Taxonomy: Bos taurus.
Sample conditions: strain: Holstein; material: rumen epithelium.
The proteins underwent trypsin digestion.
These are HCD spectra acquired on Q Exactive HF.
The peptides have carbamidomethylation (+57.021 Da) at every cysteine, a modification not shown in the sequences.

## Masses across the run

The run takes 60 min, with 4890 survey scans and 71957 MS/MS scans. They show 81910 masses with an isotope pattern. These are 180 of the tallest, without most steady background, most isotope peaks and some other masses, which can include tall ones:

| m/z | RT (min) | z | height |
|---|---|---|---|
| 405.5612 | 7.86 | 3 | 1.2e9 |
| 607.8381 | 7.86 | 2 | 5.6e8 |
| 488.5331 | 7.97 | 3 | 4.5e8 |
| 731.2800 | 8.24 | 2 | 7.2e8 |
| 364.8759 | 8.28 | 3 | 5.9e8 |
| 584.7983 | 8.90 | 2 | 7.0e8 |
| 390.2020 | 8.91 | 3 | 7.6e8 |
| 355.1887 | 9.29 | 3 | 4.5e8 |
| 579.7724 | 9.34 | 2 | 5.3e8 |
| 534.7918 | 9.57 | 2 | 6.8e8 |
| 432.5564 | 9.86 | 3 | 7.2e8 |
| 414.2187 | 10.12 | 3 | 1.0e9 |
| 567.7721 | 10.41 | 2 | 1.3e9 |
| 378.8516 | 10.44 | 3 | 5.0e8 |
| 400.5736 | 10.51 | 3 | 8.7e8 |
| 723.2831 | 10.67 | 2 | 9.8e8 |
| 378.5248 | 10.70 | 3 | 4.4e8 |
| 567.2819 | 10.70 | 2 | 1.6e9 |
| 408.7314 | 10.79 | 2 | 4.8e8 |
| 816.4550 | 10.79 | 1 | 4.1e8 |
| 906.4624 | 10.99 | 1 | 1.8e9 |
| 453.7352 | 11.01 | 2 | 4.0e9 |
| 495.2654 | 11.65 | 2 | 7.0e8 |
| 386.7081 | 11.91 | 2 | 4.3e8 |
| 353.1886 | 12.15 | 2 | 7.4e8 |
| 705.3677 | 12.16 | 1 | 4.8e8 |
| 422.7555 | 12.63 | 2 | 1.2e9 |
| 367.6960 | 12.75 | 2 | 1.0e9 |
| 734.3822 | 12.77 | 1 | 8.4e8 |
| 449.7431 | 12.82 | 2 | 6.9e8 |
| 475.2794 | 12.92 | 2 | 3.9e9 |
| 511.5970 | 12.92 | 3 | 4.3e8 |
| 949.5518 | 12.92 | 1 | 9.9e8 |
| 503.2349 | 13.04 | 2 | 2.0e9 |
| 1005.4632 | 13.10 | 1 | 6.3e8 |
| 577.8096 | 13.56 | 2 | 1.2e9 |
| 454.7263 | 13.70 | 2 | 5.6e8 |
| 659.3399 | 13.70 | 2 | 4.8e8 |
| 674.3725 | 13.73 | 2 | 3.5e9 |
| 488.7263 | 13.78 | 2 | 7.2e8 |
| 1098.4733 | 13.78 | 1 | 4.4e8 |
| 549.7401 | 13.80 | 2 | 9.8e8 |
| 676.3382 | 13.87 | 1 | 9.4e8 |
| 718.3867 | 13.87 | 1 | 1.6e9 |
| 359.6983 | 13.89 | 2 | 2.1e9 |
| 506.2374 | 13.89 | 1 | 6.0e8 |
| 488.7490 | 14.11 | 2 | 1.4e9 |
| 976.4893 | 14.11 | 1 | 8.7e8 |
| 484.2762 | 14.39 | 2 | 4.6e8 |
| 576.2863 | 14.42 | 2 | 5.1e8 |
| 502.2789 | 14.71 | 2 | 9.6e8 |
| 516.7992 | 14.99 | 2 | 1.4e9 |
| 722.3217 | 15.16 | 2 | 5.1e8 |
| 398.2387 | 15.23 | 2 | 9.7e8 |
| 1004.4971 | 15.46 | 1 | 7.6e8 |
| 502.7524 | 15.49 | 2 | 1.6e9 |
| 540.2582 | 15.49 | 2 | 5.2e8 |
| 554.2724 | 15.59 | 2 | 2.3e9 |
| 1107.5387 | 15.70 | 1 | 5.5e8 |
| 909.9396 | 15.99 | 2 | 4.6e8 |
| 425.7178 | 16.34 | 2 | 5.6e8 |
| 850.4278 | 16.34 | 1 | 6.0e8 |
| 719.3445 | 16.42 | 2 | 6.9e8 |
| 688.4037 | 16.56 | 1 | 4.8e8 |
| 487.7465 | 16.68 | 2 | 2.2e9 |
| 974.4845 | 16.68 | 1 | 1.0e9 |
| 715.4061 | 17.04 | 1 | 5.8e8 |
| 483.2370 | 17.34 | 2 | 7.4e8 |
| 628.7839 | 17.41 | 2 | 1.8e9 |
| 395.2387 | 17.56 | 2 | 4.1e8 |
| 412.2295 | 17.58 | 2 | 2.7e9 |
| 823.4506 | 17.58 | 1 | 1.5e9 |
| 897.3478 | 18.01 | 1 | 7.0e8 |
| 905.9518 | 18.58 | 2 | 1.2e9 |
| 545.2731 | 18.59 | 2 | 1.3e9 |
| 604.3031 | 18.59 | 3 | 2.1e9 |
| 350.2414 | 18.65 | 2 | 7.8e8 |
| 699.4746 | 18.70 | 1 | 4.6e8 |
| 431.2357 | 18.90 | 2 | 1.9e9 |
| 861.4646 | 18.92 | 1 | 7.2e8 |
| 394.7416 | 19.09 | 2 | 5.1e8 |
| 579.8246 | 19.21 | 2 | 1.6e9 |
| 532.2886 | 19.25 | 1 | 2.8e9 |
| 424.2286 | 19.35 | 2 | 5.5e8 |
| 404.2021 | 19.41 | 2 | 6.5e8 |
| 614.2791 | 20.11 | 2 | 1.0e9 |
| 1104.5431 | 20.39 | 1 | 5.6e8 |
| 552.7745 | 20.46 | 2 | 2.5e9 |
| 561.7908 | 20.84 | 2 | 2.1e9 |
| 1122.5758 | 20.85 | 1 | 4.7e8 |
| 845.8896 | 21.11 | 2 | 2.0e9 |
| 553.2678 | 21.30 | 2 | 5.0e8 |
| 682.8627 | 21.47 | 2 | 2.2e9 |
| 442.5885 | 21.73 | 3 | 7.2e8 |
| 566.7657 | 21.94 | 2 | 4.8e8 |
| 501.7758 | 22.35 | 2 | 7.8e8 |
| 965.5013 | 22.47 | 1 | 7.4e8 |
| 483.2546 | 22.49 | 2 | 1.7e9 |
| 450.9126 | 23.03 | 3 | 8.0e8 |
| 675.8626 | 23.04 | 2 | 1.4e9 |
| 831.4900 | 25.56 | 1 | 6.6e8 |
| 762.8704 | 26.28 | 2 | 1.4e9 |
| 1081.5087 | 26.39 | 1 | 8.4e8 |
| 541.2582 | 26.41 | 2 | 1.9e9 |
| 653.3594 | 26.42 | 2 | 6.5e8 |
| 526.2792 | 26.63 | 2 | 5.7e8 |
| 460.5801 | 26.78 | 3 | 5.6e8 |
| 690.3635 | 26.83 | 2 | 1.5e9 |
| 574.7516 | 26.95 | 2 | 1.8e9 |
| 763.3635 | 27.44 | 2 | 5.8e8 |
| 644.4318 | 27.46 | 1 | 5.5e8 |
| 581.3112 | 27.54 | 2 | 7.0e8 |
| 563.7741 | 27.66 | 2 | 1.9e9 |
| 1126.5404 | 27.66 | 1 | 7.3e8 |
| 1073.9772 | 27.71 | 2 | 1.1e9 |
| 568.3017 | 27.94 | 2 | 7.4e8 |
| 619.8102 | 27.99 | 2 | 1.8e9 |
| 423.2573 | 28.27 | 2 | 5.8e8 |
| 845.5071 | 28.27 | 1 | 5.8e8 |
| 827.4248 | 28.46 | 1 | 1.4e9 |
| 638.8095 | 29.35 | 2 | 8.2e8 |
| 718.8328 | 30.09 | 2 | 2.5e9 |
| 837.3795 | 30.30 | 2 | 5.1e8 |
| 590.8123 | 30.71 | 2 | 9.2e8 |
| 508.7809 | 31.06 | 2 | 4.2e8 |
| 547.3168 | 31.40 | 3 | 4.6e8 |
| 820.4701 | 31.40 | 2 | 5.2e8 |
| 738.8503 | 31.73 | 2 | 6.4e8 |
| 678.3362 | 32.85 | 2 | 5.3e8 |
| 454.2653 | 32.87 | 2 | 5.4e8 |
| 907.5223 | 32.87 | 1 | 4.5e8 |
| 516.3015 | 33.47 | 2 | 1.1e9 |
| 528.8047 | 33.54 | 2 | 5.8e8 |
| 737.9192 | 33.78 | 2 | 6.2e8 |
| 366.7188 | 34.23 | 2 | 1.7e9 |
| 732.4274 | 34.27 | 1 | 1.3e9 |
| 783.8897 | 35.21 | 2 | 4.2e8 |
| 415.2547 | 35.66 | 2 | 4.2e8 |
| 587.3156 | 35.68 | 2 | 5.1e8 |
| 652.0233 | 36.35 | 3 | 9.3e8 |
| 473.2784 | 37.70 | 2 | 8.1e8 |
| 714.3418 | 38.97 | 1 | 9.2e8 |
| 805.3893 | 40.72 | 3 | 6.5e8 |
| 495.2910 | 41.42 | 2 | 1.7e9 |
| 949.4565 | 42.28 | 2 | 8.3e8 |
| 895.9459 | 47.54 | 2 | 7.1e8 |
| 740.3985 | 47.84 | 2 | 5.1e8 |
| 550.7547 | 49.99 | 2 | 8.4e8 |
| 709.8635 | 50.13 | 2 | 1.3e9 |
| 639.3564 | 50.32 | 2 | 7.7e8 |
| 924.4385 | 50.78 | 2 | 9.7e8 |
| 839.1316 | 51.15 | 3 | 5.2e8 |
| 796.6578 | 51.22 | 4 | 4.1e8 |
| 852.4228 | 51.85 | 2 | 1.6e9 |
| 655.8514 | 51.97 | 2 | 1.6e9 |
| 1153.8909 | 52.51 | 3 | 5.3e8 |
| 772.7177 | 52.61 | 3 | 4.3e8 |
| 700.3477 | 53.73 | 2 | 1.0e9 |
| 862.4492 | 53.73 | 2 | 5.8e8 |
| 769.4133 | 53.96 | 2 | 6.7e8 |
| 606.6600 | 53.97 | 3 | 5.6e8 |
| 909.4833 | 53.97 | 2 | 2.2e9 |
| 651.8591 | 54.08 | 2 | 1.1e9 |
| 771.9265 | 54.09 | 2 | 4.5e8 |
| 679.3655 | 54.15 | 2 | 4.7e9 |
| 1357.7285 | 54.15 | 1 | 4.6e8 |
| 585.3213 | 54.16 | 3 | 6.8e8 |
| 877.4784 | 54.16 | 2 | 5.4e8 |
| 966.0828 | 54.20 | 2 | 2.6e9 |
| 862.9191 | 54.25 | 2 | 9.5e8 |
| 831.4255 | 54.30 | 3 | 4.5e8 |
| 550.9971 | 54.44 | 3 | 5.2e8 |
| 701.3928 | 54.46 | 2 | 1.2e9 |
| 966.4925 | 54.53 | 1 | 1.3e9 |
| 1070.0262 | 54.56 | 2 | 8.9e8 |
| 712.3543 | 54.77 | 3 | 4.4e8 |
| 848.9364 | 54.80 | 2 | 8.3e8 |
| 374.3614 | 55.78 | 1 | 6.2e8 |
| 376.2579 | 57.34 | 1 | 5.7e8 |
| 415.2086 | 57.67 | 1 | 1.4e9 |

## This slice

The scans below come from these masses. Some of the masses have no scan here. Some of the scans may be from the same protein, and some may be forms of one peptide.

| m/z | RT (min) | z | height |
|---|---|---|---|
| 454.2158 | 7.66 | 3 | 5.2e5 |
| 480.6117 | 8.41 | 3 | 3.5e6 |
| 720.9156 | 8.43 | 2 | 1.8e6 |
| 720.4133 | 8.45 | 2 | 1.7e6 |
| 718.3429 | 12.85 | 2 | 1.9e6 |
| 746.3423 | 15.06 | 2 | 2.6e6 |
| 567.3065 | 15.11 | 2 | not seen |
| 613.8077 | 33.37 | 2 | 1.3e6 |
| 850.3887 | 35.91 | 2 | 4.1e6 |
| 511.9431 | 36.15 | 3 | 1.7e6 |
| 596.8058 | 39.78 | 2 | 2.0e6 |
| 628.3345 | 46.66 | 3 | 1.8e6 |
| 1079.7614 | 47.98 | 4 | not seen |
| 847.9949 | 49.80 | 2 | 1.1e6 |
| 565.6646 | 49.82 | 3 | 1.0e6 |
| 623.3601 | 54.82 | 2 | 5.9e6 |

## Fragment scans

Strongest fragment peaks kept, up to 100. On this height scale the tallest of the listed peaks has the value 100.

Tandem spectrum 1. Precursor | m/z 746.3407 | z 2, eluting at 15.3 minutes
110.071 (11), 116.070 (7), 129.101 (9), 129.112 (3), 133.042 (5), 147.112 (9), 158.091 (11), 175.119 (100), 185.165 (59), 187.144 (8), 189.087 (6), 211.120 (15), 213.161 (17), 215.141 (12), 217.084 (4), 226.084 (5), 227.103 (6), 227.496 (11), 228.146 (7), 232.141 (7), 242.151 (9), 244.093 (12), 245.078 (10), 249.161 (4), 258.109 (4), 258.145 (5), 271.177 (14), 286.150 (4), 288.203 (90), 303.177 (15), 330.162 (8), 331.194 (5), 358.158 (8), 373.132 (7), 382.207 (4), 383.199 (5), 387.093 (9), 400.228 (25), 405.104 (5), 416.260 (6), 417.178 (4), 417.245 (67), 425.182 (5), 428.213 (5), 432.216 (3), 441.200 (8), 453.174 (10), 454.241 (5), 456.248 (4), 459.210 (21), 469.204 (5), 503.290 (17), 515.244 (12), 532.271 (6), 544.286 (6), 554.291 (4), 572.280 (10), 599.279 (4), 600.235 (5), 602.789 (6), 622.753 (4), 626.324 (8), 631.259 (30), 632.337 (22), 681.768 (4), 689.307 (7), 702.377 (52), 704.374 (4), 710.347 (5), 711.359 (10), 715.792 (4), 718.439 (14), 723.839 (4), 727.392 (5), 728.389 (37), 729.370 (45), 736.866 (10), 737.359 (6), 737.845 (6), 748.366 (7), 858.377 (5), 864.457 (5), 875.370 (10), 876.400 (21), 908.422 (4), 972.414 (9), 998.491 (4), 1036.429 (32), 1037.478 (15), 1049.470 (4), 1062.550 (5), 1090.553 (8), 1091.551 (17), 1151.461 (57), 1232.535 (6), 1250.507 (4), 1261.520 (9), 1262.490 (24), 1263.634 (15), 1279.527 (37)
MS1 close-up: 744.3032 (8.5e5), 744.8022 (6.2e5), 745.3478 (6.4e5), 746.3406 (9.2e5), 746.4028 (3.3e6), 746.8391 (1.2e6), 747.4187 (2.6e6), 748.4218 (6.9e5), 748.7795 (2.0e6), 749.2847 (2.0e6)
Proposed peptides:
1) VIQDCEDESIQR (prob. 99%)
Ions assigned:
y(1)	175.119
a(2)	185.165
y(9)	1151.461
y(10)	1279.527
y(8)	1036.429
y(10)-H2O++	631.259
y(10)-NH3	1262.490
y(5)	632.337
y(7)	876.400
b(2)	213.161
y(4)	503.290
y(2)	303.177
y(1)-NH3	158.091
int(DCE-H2O)	387.093
y(10)-H2O	1261.520
y(3)	416.260
int(DCE)	405.104
imm. C(cam)	133.042
b(4)	456.248
y(2)-NH3	286.150
imm. R	129.112

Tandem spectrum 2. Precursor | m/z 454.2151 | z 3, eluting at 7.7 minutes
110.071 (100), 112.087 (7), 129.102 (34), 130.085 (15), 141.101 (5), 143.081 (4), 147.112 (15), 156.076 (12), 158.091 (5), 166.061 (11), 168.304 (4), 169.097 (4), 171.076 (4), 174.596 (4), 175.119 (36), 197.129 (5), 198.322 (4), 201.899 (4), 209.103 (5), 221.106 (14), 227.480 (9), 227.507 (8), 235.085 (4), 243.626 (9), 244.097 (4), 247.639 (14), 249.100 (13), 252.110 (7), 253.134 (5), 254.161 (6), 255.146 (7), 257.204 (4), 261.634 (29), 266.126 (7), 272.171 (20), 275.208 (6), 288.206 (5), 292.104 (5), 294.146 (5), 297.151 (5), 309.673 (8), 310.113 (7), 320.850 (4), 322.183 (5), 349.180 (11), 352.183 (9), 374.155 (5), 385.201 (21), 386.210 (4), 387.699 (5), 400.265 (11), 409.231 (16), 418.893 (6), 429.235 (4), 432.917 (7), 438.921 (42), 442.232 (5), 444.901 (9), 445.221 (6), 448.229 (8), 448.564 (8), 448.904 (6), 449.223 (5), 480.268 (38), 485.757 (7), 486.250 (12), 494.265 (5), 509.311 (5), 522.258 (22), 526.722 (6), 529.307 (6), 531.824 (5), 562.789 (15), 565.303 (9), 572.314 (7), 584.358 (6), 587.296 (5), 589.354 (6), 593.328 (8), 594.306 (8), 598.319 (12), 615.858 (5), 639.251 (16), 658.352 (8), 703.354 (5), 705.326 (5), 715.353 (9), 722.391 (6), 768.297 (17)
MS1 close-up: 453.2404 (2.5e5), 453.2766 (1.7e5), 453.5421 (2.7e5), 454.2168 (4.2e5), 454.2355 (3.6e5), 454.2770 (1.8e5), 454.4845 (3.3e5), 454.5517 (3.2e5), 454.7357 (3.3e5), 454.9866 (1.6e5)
Proposed peptides:
1) HQSDGNEIAHPR (prob. 99%)
Ions assigned:
imm. H	110.071
y(4)	480.268
y(1)	175.119
y(2)	272.171
b(7)	768.297
y(3)	409.231
b(6)	639.251
b(2)-NH3	249.100
imm. R-NH3	112.087
b(2)	266.126
y(2)-NH3	255.146
y(2)-H2O	254.161
y(6)	722.391
y(1)-NH3	158.091

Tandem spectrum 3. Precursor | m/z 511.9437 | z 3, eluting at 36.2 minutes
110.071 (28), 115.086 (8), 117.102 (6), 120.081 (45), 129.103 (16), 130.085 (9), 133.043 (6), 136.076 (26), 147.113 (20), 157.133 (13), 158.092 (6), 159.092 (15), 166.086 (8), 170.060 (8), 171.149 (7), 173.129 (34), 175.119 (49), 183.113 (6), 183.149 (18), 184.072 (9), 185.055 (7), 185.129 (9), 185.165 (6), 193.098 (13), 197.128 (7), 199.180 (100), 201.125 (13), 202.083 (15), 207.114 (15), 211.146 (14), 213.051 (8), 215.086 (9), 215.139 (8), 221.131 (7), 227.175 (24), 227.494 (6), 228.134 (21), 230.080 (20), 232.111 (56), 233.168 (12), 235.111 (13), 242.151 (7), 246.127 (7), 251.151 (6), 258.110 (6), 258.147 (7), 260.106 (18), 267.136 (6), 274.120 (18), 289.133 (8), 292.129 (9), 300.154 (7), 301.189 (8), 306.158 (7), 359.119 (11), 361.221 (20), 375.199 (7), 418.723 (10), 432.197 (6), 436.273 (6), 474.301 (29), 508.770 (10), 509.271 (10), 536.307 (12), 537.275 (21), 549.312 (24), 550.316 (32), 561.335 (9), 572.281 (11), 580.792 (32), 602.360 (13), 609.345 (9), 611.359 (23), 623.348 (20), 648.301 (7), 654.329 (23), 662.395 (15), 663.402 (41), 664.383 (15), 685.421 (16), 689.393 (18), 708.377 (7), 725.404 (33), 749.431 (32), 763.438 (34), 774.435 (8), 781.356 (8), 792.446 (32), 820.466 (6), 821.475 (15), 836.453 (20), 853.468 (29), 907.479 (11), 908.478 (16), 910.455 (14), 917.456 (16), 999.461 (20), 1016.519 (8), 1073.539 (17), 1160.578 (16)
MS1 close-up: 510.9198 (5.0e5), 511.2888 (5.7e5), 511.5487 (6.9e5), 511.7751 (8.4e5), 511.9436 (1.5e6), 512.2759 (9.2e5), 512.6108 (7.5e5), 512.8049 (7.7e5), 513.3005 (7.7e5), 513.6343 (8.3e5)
Proposed peptides:
1) LIFSGYQNHLSVR (prob. 99%)
Ions assigned:
a(2)	199.180
y(1)	175.119
imm. F	120.081
y(6)	725.404
y(10)++	580.792
y(4)	474.301
y(7)	853.468
imm. H	110.071
imm. Y	136.076
b(2)	227.175
y(11)++	654.329
y(5)	611.359
y(9)++	537.275
y(3)	361.221
int(FSG-H2O)	274.120
y(9)	1073.539
y(10)	1160.578
y(10)-NH3++	572.281
y(8)++ isotope	509.271
y(8)++	508.770
y(7)-NH3++	418.723
int(FSG)	292.129
y(8)	1016.519
y(6)-NH3	708.377
y(1)-NH3	158.092

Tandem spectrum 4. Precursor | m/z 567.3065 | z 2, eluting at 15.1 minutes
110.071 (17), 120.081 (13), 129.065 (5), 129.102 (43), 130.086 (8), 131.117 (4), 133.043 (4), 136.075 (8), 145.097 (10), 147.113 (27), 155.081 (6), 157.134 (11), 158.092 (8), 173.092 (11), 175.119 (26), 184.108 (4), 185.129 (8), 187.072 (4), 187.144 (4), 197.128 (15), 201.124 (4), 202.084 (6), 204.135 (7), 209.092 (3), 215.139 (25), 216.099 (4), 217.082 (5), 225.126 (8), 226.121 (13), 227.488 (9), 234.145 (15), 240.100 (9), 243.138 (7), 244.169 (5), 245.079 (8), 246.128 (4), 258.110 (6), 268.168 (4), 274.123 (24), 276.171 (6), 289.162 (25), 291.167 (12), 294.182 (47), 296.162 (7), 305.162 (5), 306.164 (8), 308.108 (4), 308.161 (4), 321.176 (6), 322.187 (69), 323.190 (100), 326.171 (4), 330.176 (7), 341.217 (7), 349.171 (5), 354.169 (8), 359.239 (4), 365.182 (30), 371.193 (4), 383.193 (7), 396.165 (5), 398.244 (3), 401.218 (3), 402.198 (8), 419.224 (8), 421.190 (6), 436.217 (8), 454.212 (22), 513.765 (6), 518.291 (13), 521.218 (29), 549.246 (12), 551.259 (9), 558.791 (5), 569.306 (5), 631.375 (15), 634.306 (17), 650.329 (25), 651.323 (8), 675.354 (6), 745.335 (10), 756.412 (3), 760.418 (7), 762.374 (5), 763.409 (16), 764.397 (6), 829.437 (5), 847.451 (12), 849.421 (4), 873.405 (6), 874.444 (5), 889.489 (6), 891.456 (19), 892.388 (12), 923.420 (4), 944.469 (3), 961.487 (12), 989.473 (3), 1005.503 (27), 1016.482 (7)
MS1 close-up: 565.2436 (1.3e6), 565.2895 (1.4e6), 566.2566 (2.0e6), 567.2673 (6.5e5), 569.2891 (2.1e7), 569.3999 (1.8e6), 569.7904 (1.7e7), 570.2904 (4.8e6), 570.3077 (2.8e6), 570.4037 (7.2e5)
Proposed peptides:
1) KNQIVFDNR (prob. 99%)
Ions assigned:
y(8)	1005.503
y(1)	175.119
y(5)	650.329
y(2)	289.162
y(6)	763.409
imm. F	120.081
b(2)-NH3	226.121
y(4)	551.259
y(1)-NH3	158.092
y(7)-NH3	874.444
parent-NH3++	558.791

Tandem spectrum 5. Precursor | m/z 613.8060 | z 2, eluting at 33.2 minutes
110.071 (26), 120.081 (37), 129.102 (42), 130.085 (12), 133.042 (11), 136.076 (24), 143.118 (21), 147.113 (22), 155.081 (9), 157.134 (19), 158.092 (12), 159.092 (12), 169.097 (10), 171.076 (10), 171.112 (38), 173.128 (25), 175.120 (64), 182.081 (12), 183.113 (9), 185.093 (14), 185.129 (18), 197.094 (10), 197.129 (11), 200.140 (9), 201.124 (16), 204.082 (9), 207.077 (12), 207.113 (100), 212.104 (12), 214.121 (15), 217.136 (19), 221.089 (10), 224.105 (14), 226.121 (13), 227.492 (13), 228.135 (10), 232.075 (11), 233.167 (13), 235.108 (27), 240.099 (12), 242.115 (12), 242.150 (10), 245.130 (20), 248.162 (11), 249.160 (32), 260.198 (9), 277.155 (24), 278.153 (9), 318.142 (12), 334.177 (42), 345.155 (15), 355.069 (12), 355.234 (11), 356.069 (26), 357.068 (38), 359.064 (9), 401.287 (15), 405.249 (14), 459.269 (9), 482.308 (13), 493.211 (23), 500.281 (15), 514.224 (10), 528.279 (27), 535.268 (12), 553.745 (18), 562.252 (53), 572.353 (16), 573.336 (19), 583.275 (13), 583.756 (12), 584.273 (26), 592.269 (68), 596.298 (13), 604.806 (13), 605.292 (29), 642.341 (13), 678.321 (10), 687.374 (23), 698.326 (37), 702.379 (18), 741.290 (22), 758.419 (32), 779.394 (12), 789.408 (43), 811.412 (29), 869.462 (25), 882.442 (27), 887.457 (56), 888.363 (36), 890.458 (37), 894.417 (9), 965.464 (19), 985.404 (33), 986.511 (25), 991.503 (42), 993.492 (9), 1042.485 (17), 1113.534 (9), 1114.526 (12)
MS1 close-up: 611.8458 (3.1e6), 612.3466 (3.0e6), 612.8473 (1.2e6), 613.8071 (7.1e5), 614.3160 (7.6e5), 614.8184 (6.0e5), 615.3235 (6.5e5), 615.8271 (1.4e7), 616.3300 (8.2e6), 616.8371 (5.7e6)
Proposed peptides:
1) LACALYLCSR (prob. 98%)
Ions assigned:
y(1)	175.120
y(5)	698.326
parent-NH3++	605.292
y(6)	811.412
y(7)	882.442
imm. Y	136.076
a(2)	157.134
b(8)	965.464
b(2)	185.129
y(8)	1042.485
b(3)	345.155
parent-H2O++	604.806
y(1)-NH3	158.092
y(4)	535.268
imm. C(cam)	133.042
y(9)	1113.534
Apparently also in the isolation window: SFTTSEGDLLR [z=2] - b(2) 235.108, y(3) 401.287, y(5) 573.336, y(6) 702.379, y(7) 789.408, y(8) 890.458, y(9) 991.503

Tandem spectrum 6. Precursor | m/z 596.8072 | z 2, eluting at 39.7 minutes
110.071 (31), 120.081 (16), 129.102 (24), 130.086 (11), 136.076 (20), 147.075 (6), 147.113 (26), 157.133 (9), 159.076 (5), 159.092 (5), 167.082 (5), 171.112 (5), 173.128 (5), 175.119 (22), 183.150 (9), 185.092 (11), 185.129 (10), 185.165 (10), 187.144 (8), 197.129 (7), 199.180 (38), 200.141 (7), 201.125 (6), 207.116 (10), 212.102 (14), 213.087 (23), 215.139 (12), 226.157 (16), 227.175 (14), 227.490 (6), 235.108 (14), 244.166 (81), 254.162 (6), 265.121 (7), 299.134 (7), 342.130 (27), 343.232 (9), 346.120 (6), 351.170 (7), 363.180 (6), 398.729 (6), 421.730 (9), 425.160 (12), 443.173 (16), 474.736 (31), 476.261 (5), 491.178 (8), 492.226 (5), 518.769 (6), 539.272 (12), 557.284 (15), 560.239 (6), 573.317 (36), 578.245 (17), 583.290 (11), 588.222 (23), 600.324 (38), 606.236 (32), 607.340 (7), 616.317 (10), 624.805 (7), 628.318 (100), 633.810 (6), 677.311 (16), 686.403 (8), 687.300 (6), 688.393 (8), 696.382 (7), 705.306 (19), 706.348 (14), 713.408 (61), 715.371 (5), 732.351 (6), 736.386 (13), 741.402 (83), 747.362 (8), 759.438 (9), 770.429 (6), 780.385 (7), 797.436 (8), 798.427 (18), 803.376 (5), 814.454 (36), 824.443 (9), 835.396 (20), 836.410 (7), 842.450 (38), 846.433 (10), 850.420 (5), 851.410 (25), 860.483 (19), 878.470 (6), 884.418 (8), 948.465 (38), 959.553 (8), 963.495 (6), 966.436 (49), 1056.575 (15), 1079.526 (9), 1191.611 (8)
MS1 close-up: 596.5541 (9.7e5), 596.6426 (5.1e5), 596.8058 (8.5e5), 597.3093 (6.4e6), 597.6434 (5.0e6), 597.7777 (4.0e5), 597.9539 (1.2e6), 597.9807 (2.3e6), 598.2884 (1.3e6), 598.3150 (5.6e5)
Proposed peptides:
1) IIMETIEGMR (prob. 90%)
Ions assigned:
y(8)	966.436
a(2)	199.180
y(1)	175.119
y(7)	835.396
y(6)	706.348
b(2)	227.175
y(9)	1079.526
y(3)	363.180
y(4)	492.226

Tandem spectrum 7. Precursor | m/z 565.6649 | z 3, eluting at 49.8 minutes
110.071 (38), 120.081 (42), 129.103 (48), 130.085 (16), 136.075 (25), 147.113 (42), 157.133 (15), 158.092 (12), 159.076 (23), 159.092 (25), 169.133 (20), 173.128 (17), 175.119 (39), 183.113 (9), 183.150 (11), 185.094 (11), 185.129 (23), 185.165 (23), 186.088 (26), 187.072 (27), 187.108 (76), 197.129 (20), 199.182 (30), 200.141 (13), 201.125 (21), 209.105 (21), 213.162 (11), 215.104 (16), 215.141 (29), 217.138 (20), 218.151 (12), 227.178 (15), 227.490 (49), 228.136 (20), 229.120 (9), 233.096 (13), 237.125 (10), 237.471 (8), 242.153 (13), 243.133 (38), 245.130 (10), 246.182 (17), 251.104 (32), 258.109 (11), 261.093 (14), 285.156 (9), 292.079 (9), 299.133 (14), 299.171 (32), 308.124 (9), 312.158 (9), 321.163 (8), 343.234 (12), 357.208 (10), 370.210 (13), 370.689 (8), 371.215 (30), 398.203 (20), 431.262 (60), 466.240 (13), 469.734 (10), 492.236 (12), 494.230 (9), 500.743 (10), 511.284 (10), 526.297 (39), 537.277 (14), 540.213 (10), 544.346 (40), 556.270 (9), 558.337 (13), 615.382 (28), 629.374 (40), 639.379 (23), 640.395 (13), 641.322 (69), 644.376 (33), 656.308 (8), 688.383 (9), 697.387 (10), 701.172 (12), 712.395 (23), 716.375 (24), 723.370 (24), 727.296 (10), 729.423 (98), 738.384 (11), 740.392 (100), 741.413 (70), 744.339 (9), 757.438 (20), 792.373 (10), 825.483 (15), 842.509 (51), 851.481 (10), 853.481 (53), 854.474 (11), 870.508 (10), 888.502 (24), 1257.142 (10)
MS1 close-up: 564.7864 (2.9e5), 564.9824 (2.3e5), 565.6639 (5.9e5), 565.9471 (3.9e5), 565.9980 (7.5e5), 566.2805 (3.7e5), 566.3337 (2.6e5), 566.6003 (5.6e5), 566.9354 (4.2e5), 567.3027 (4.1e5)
Proposed peptides:
1) DVKPSNVLINALGQVK (prob. 99%)
Ions assigned:
b(7)	740.392
y(7)	729.423
a(2)	187.108
b(6)	641.322
y(4)	431.262
b(8)	853.481
y(8)	842.509
y(1)-H2O	129.103
y(1)	147.113
y(5)	544.346
int(INA)	299.171
y(6)	615.382
b(7)-NH3	723.370
y(7)-NH3	712.395
int(PSNV)	398.203
y(2)	246.182
b(2)	215.104
y(1)-NH3	130.085
y(8)-NH3	825.483
int(PSN)	299.133
int(ALGQ)	370.210
y(3)-NH3	357.208
int(GQV)	285.156
b(6)-H2O++	312.158
b(6)++	321.163

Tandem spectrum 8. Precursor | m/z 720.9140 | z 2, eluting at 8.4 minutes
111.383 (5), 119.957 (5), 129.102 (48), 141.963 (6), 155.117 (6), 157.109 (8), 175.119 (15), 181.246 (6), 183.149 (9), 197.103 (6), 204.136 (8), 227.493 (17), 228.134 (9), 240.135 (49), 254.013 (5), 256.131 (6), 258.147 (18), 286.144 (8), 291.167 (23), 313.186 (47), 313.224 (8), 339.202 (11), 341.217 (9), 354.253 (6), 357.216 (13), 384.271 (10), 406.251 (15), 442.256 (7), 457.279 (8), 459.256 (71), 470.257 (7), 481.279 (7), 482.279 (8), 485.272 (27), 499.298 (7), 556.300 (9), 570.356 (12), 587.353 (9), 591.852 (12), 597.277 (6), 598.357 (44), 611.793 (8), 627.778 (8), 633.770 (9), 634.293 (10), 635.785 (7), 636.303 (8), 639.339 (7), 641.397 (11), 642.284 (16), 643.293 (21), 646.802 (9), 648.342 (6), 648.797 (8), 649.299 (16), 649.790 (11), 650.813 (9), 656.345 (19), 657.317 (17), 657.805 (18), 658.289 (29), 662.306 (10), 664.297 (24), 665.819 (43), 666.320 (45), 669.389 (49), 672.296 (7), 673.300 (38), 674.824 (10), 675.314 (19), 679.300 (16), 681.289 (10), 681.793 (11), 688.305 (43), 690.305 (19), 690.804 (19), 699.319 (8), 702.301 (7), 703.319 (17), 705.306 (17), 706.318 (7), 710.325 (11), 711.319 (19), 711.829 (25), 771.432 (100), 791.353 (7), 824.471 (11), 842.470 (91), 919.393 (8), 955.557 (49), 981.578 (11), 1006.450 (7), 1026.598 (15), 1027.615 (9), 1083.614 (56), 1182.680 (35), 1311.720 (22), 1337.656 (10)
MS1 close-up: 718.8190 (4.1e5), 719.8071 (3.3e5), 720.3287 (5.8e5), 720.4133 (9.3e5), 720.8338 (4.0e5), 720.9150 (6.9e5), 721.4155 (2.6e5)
Proposed peptides:
1) KEVGAIAPSKPASGK at M+1 (prob. 99%)
Ions assigned:
y(8)	771.432
y(9)	842.470
y(5)	459.256
y(12)	1083.614
b(7)	669.389
y(10)	955.557
b(2)-H2O	240.135
y(1)-H2O	129.102
int(PSK)	313.186
b(6)	598.357
y(13)	1182.680
b(5)	485.272
y(3)	291.167
y(14)	1311.720
b(2)	258.147
y(11)	1026.598
b(3)	357.216
y(13)++	591.852
b(3)-H2O	339.202
b(10)	981.578
y(9)-H2O	824.471
a(7)	641.397
y(6)	587.353
int(VGAI)	341.217
int(VGA)	228.134
b(10)-H2O++	482.279
a(5)	457.279
y(2)	204.136
int(PSKPA)	481.279
int(APS)	256.131

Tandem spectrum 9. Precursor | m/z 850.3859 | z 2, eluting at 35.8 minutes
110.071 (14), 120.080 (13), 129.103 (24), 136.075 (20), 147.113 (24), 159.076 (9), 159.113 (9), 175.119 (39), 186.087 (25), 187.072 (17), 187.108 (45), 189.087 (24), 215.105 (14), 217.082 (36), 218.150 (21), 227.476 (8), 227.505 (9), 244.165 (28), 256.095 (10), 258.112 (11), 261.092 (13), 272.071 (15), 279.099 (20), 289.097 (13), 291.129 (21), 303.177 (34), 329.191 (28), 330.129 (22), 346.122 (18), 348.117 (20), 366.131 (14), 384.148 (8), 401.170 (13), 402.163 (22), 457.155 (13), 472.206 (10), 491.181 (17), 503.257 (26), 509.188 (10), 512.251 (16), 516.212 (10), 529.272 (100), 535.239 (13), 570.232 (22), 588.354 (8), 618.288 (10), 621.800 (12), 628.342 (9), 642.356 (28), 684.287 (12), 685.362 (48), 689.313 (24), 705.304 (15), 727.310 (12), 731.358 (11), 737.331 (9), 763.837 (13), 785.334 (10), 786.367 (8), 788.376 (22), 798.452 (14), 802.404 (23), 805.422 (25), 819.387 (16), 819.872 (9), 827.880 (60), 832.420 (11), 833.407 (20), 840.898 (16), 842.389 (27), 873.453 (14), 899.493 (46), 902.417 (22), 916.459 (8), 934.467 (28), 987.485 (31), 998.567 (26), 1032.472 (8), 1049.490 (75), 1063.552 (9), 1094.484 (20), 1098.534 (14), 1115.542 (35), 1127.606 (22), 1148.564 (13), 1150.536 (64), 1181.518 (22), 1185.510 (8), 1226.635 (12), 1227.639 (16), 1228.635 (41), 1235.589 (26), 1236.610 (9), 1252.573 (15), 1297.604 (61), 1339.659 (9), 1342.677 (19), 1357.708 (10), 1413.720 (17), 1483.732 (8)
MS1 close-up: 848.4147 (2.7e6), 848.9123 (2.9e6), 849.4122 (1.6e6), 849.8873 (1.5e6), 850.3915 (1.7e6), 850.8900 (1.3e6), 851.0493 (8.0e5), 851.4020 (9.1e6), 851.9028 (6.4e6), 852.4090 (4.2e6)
Proposed peptides:
1) YDSVSVFNGPVSDDAK (prob. 90%)
Ions assigned:
y(10)	1049.490
y(12)	1235.589
y(1)	147.113
y(1)-H2O	129.103
y(8)	788.376
y(9)	902.417
y(2)	218.150
b(2)	279.099
b(3)-H2O	348.117
imm. Y	136.075
b(12)	1252.573
b(3)	366.131
y(5)	535.239
b(2)-H2O	261.092
y(11)	1148.564
imm. F	120.080
y(7)	731.358
y(12)++	618.288
y(10)-NH3	1032.472
Apparently also in the isolation window: DTGQFTDEYLPEQR [z=2] - y(1) 175.119, b(2) 217.082, y(2) 303.177, b(4) 402.163, y(4) 529.272, y(5) 642.356, y(6) 805.422, y(7) 934.467, y(9) 1150.536, y(10) 1297.604

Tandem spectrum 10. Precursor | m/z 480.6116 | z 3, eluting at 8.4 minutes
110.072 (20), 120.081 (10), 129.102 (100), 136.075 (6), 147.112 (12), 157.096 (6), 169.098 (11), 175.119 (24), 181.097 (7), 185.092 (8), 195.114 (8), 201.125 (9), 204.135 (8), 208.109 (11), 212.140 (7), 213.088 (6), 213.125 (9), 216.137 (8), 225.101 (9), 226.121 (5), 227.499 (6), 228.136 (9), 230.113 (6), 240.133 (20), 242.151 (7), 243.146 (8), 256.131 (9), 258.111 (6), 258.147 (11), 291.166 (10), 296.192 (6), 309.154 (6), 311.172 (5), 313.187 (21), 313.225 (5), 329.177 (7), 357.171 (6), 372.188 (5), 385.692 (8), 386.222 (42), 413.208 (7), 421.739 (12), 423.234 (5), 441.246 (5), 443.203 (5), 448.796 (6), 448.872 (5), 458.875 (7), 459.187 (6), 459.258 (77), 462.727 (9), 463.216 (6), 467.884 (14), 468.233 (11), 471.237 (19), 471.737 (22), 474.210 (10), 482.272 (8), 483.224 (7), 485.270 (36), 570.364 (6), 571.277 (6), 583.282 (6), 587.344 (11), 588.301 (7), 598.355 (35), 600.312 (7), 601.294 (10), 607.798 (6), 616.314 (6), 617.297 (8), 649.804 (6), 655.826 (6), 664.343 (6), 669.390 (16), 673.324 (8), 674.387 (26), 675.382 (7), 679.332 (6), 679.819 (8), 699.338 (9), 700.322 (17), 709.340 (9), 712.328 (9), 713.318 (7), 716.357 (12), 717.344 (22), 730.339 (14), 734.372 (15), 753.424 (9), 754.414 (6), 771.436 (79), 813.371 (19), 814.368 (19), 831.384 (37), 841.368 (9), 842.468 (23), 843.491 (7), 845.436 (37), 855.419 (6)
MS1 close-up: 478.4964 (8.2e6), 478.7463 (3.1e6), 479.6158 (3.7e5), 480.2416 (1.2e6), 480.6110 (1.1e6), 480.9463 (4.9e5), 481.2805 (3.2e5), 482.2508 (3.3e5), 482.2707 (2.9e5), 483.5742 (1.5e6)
Proposed peptides:
1) KEVGAIAPSKPASGK (prob. 99%)
Ions assigned:
y(1)-H2O	129.102
y(8)	771.436
y(5)	459.258
y(8)++	386.222
b(5)	485.270
b(6)	598.355
y(7)	674.387
y(9)	842.468
int(PSK)	313.187
b(2)-H2O	240.133
b(7)	669.390
y(1)	147.112
y(9)++	421.739
b(2)	258.147
y(6)	587.344
y(3)	291.166
int(VGA)	228.136
int(APS)	256.131
y(8)-H2O	753.424
y(2)	204.135
int(GAI)	242.151
y(7)-NH3++	329.177
a(6)	570.364
y(8)-NH3	754.414
y(5)-H2O	441.246

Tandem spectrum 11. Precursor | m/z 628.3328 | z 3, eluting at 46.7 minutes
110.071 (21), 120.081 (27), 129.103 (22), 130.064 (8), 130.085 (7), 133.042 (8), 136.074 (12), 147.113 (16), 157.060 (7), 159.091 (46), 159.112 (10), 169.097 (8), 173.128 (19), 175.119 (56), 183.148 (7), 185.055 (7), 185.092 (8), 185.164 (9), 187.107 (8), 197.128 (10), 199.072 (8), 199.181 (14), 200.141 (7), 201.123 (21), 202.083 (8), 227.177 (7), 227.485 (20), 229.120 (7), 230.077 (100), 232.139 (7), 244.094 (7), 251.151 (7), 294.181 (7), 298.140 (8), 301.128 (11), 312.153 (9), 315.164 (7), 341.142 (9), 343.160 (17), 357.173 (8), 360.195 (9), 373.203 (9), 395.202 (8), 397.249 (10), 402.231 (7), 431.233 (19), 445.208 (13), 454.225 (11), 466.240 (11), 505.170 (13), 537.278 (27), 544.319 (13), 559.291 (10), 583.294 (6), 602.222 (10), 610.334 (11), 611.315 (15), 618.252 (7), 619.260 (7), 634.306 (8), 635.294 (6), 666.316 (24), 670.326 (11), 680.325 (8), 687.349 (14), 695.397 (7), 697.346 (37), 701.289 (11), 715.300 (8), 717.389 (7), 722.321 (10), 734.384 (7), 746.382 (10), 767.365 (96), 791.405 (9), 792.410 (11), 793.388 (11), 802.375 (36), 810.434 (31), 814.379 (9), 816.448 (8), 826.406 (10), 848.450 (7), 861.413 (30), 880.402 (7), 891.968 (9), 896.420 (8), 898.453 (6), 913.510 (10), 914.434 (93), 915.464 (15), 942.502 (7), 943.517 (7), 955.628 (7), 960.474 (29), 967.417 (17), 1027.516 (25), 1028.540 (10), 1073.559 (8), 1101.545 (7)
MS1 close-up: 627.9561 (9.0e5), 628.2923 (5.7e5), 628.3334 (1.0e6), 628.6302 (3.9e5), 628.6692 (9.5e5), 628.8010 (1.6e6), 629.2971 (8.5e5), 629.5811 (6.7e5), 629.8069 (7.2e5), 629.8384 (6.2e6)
Proposed peptides:
1) DLKPENILVDSDFHIK (prob. 99%)
Ions assigned:
b(6)	697.346
b(7)	810.434
y(7)	861.413
y(8)	960.474
imm. F	120.081
y(9)++	537.278
y(1)-H2O	129.103
a(2)	201.123
imm. H	110.071
y(1)	147.113
y(4)	544.319
int(PENI)	454.225
b(7)-H2O	792.410
y(3)	397.249
y(6)	746.382
int(PEN)	341.142
y(9)	1073.559
b(6)-NH3	680.325
b(2)	229.120
y(1)-NH3	130.085

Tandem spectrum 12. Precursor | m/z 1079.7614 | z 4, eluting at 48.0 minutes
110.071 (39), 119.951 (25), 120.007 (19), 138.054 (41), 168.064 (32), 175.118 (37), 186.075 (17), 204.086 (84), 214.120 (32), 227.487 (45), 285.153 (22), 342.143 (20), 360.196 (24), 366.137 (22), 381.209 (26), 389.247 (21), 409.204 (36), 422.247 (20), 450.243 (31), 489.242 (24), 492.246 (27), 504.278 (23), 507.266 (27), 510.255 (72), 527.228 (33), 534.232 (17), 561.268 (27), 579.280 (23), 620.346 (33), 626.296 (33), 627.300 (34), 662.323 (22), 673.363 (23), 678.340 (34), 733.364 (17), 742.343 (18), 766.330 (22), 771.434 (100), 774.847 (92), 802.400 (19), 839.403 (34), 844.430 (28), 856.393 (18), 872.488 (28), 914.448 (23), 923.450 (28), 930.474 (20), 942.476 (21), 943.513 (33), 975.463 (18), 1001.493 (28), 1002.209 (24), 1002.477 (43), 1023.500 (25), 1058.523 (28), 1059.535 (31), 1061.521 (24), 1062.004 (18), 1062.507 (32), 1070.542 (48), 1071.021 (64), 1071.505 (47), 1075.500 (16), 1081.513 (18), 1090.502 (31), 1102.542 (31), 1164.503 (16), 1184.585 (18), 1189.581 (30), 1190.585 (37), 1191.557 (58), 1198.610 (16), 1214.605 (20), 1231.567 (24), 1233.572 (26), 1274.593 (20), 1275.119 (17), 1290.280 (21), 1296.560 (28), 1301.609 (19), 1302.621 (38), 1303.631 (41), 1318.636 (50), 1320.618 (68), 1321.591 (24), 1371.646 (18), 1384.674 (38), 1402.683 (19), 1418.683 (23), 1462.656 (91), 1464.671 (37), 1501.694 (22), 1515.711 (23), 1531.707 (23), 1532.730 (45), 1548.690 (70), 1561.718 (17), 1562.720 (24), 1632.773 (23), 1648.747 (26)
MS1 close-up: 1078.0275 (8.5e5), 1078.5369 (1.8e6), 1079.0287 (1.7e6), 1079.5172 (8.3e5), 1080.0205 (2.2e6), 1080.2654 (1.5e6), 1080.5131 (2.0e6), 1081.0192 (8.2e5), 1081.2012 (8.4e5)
Proposed peptides:
1) VNVHGIFSVSSASLVEVHKFEENEEPMETDQNAKEEEK (prob. 90%)
Ions assigned:
y(13)++	774.847
y(13)	1548.690
y(10)	1191.557
imm. H	110.071
b(25)++	1384.674
b(6)	620.346
b(2)	214.120
y(9)	1090.502
b(4)	450.243
b(22)-H2O++	1189.581
b(25)+++	923.450
b(5)	507.266
y(5)	662.323
y(13)-NH3++	766.330
a(4)	422.247
y(8)	975.463
y(4)	534.232
y(6)	733.364
parent-NH3++++	1075.500
b(12)	1198.610

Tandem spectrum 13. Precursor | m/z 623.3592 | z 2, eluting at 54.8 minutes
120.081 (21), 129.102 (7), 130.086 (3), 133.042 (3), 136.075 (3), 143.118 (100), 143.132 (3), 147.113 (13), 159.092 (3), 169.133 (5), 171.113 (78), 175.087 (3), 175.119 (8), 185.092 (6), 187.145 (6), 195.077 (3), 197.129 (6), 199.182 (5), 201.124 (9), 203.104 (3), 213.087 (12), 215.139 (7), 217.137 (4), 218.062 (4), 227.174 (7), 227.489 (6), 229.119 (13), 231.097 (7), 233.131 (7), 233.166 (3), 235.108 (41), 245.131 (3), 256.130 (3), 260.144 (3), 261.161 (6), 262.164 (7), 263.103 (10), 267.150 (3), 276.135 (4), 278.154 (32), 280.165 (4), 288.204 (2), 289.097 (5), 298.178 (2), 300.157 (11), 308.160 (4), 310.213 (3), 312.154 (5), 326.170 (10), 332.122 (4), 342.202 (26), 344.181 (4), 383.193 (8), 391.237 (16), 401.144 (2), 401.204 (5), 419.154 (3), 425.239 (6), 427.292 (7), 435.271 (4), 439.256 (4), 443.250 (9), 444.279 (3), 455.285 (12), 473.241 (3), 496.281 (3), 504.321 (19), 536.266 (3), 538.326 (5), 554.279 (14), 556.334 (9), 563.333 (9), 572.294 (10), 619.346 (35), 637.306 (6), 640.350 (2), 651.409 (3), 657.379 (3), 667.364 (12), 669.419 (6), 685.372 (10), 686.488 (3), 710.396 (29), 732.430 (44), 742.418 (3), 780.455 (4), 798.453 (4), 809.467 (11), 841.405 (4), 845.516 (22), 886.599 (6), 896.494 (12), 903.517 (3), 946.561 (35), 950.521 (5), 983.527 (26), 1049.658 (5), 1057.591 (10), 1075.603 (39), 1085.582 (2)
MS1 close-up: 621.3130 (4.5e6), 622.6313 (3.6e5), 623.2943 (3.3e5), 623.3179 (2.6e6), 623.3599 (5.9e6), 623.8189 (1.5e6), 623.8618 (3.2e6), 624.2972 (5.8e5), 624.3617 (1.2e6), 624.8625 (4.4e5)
Proposed peptides:
1) AVETLLDLIMK (prob. 99%)
Ions assigned:
a(2)	143.118
b(2)	171.113
y(6)	732.430
y(9)	1075.603
y(5)	619.346
y(8)	946.561
y(2)	278.154
int(LLD)	342.202
y(7)	845.516
y(4)	504.321
y(3)	391.237
y(1)	147.113
int(VE)	229.119
int(LLDL)	455.285
int(ET-H2O)	213.087
b(3)	300.157
y(9)-H2O	1057.591
int(ETL-H2O)	326.170
int(VE-CO)	201.124
int(VETL)	443.250
b(4)-H2O	383.193
int(ET)	231.097
int(TL)	215.139
y(1)-H2O	129.102
int(LL)	227.174
int(TL-CO)	187.145
int(TL-H2O)	197.129
b(4)	401.204
int(LL-CO)	199.182
int(ETL)	344.181
int(IM-CO)	217.137
y(2)-H2O	260.144
y(1)-NH3	130.086
int(ET-CO)	203.104
int(IM)	245.131
int(DLIM)	473.241
b(5)-H2O	496.281

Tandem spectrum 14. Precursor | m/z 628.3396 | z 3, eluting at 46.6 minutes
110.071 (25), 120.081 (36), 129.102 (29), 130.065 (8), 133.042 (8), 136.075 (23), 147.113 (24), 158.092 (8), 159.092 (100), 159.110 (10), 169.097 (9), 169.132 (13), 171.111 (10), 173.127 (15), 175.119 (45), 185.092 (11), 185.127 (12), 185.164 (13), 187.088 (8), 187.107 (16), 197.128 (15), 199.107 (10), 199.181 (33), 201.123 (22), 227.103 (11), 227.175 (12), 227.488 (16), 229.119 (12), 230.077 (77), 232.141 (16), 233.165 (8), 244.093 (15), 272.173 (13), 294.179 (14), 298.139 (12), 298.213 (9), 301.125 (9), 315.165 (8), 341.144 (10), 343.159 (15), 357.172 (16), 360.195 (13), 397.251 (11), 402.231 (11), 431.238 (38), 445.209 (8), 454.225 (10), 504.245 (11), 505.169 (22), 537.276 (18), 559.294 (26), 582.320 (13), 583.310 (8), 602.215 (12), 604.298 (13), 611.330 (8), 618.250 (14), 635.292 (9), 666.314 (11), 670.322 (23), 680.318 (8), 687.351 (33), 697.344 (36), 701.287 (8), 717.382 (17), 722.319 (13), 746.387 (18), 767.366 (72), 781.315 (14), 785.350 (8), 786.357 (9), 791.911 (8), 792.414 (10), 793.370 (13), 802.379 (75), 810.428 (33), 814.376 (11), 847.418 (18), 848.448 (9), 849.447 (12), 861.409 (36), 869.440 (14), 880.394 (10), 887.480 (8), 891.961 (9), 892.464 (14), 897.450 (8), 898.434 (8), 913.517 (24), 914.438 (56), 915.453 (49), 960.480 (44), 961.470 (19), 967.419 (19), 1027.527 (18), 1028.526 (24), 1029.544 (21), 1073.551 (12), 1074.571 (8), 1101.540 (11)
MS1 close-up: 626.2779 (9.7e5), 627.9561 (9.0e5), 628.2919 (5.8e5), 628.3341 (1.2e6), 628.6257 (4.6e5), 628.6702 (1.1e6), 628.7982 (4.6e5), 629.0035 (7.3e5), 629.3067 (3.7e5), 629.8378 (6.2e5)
Same precursor as scan 11 and at about the same time. Recurring here: scan 11's b(7), y(1), y(3), y(6), y(7), y(8), y(9) and y(9)++.
Proposed peptides:
1) DLKPENILVDSDFHIK (prob. 90%)
Ions assigned:
y(8)	960.480
b(6)	697.344
y(7)	861.409
imm. F	120.081
b(7)	810.428
y(1)-H2O	129.102
imm. H	110.071
y(1)	147.113
a(2)	201.123
y(6)	746.387
y(9)++	537.276
y(9)	1073.551
b(2)	229.119
y(3)	397.251
b(7)-H2O	792.414
b(6)-NH3	680.318
b(5)	583.310

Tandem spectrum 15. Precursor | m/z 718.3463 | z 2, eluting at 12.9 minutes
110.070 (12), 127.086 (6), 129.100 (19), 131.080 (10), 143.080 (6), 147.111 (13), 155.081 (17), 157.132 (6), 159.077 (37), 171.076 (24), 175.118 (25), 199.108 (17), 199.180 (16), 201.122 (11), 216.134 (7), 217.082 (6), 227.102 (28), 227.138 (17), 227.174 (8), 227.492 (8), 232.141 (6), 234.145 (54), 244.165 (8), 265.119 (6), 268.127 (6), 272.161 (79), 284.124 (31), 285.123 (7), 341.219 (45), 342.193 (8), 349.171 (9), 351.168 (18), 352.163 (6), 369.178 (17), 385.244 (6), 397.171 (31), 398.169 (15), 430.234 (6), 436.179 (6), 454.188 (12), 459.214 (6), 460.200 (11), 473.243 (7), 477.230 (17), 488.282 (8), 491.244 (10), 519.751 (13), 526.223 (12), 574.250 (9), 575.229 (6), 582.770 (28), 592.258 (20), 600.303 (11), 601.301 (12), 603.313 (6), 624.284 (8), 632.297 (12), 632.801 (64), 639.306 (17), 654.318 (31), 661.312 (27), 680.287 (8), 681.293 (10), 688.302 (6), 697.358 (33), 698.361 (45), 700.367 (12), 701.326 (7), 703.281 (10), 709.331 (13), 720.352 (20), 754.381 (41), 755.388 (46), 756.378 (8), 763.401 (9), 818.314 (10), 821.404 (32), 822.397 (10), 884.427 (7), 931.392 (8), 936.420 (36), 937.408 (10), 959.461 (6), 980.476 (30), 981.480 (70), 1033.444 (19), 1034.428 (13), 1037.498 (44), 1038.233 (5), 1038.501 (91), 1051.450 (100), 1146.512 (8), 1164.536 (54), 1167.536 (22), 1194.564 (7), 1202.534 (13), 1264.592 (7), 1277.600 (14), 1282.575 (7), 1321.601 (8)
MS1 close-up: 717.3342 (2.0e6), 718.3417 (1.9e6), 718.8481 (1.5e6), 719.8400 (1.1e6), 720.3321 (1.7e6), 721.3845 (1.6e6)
Proposed peptides:
1) SALLDDTKDQDSK (prob. 99%)
Ions assigned:
y(9)	1051.450
b(3)	272.161
y(2)	234.145
y(10)	1164.536
b(2)	159.077
y(8)	936.420
y(7)	821.404
y(10)++	582.770
y(6)	720.352
y(5)	592.258
y(1)-H2O	129.100
y(9)-H2O	1033.444
y(4)	477.230
y(11)++	639.306
y(11)	1277.600
b(11)	1202.534
y(9)-NH3	1034.428
y(1)	147.111
parent-H2O++	709.331
y(9)++	526.223
y(4)-NH3	460.200
a(2)	131.080
y(3)	349.171
y(5)-H2O	574.250
a(3)	244.165
y(10)-H2O	1146.512
y(2)-H2O	216.134
y(6)-NH3++	352.163
y(5)-NH3	575.229
b(4)	385.244
b(9)	959.461
y(4)-H2O	459.214

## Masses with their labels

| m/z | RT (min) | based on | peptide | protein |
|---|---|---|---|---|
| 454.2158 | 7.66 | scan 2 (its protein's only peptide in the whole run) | HQSDGNEIAHPR | SIPA1L1 (rests on one peptide) |
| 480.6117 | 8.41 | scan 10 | KEVGAIAPSKPASGK | NOLC1 |
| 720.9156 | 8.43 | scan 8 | KEVGAIAPSKPASGK at M+1 | NOLC1 |
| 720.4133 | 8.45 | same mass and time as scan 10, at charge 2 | KEVGAIAPSKPASGK | NOLC1 |
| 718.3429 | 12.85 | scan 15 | SALLDDTKDQDSK | GLRX5 |
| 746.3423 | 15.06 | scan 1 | VIQDCEDESIQR | ITGA1 |
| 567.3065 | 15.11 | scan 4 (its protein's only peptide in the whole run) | KNQIVFDNR | ENAH (rests on one peptide) |
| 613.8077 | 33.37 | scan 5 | LACALYLCSR | RIPK1 |
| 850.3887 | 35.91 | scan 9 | YDSVSVFNGPVSDDAK | PCOLCE |
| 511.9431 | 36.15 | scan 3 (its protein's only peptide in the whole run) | LIFSGYQNHLSVR | CLN6 (rests on one peptide) |
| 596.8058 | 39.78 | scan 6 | IIMETIEGMR | RIPK1 |
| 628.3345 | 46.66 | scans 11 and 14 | DLKPENILVDSDFHIK | RIPK1 |
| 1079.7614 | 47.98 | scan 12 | VNVHGIFSVSSASLVEVHKFEENEEPMETDQNAKEEEK | HSPA4 |
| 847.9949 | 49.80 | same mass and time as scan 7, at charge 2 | DVKPSNVLINALGQVK | MAP2K6 |
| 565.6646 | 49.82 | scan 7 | DVKPSNVLINALGQVK | MAP2K6 |
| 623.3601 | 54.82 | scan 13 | AVETLLDLIMK | RAB27B |

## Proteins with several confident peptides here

- Scans 5, 6, 11 and 14: 3 peptides of Receptor-interacting serine/threonine-protein kinase 1 (RIPK1, A0AAF6DMH7). These scans cover residues 118-127, 138-153 and 647-656 of its 669 residues.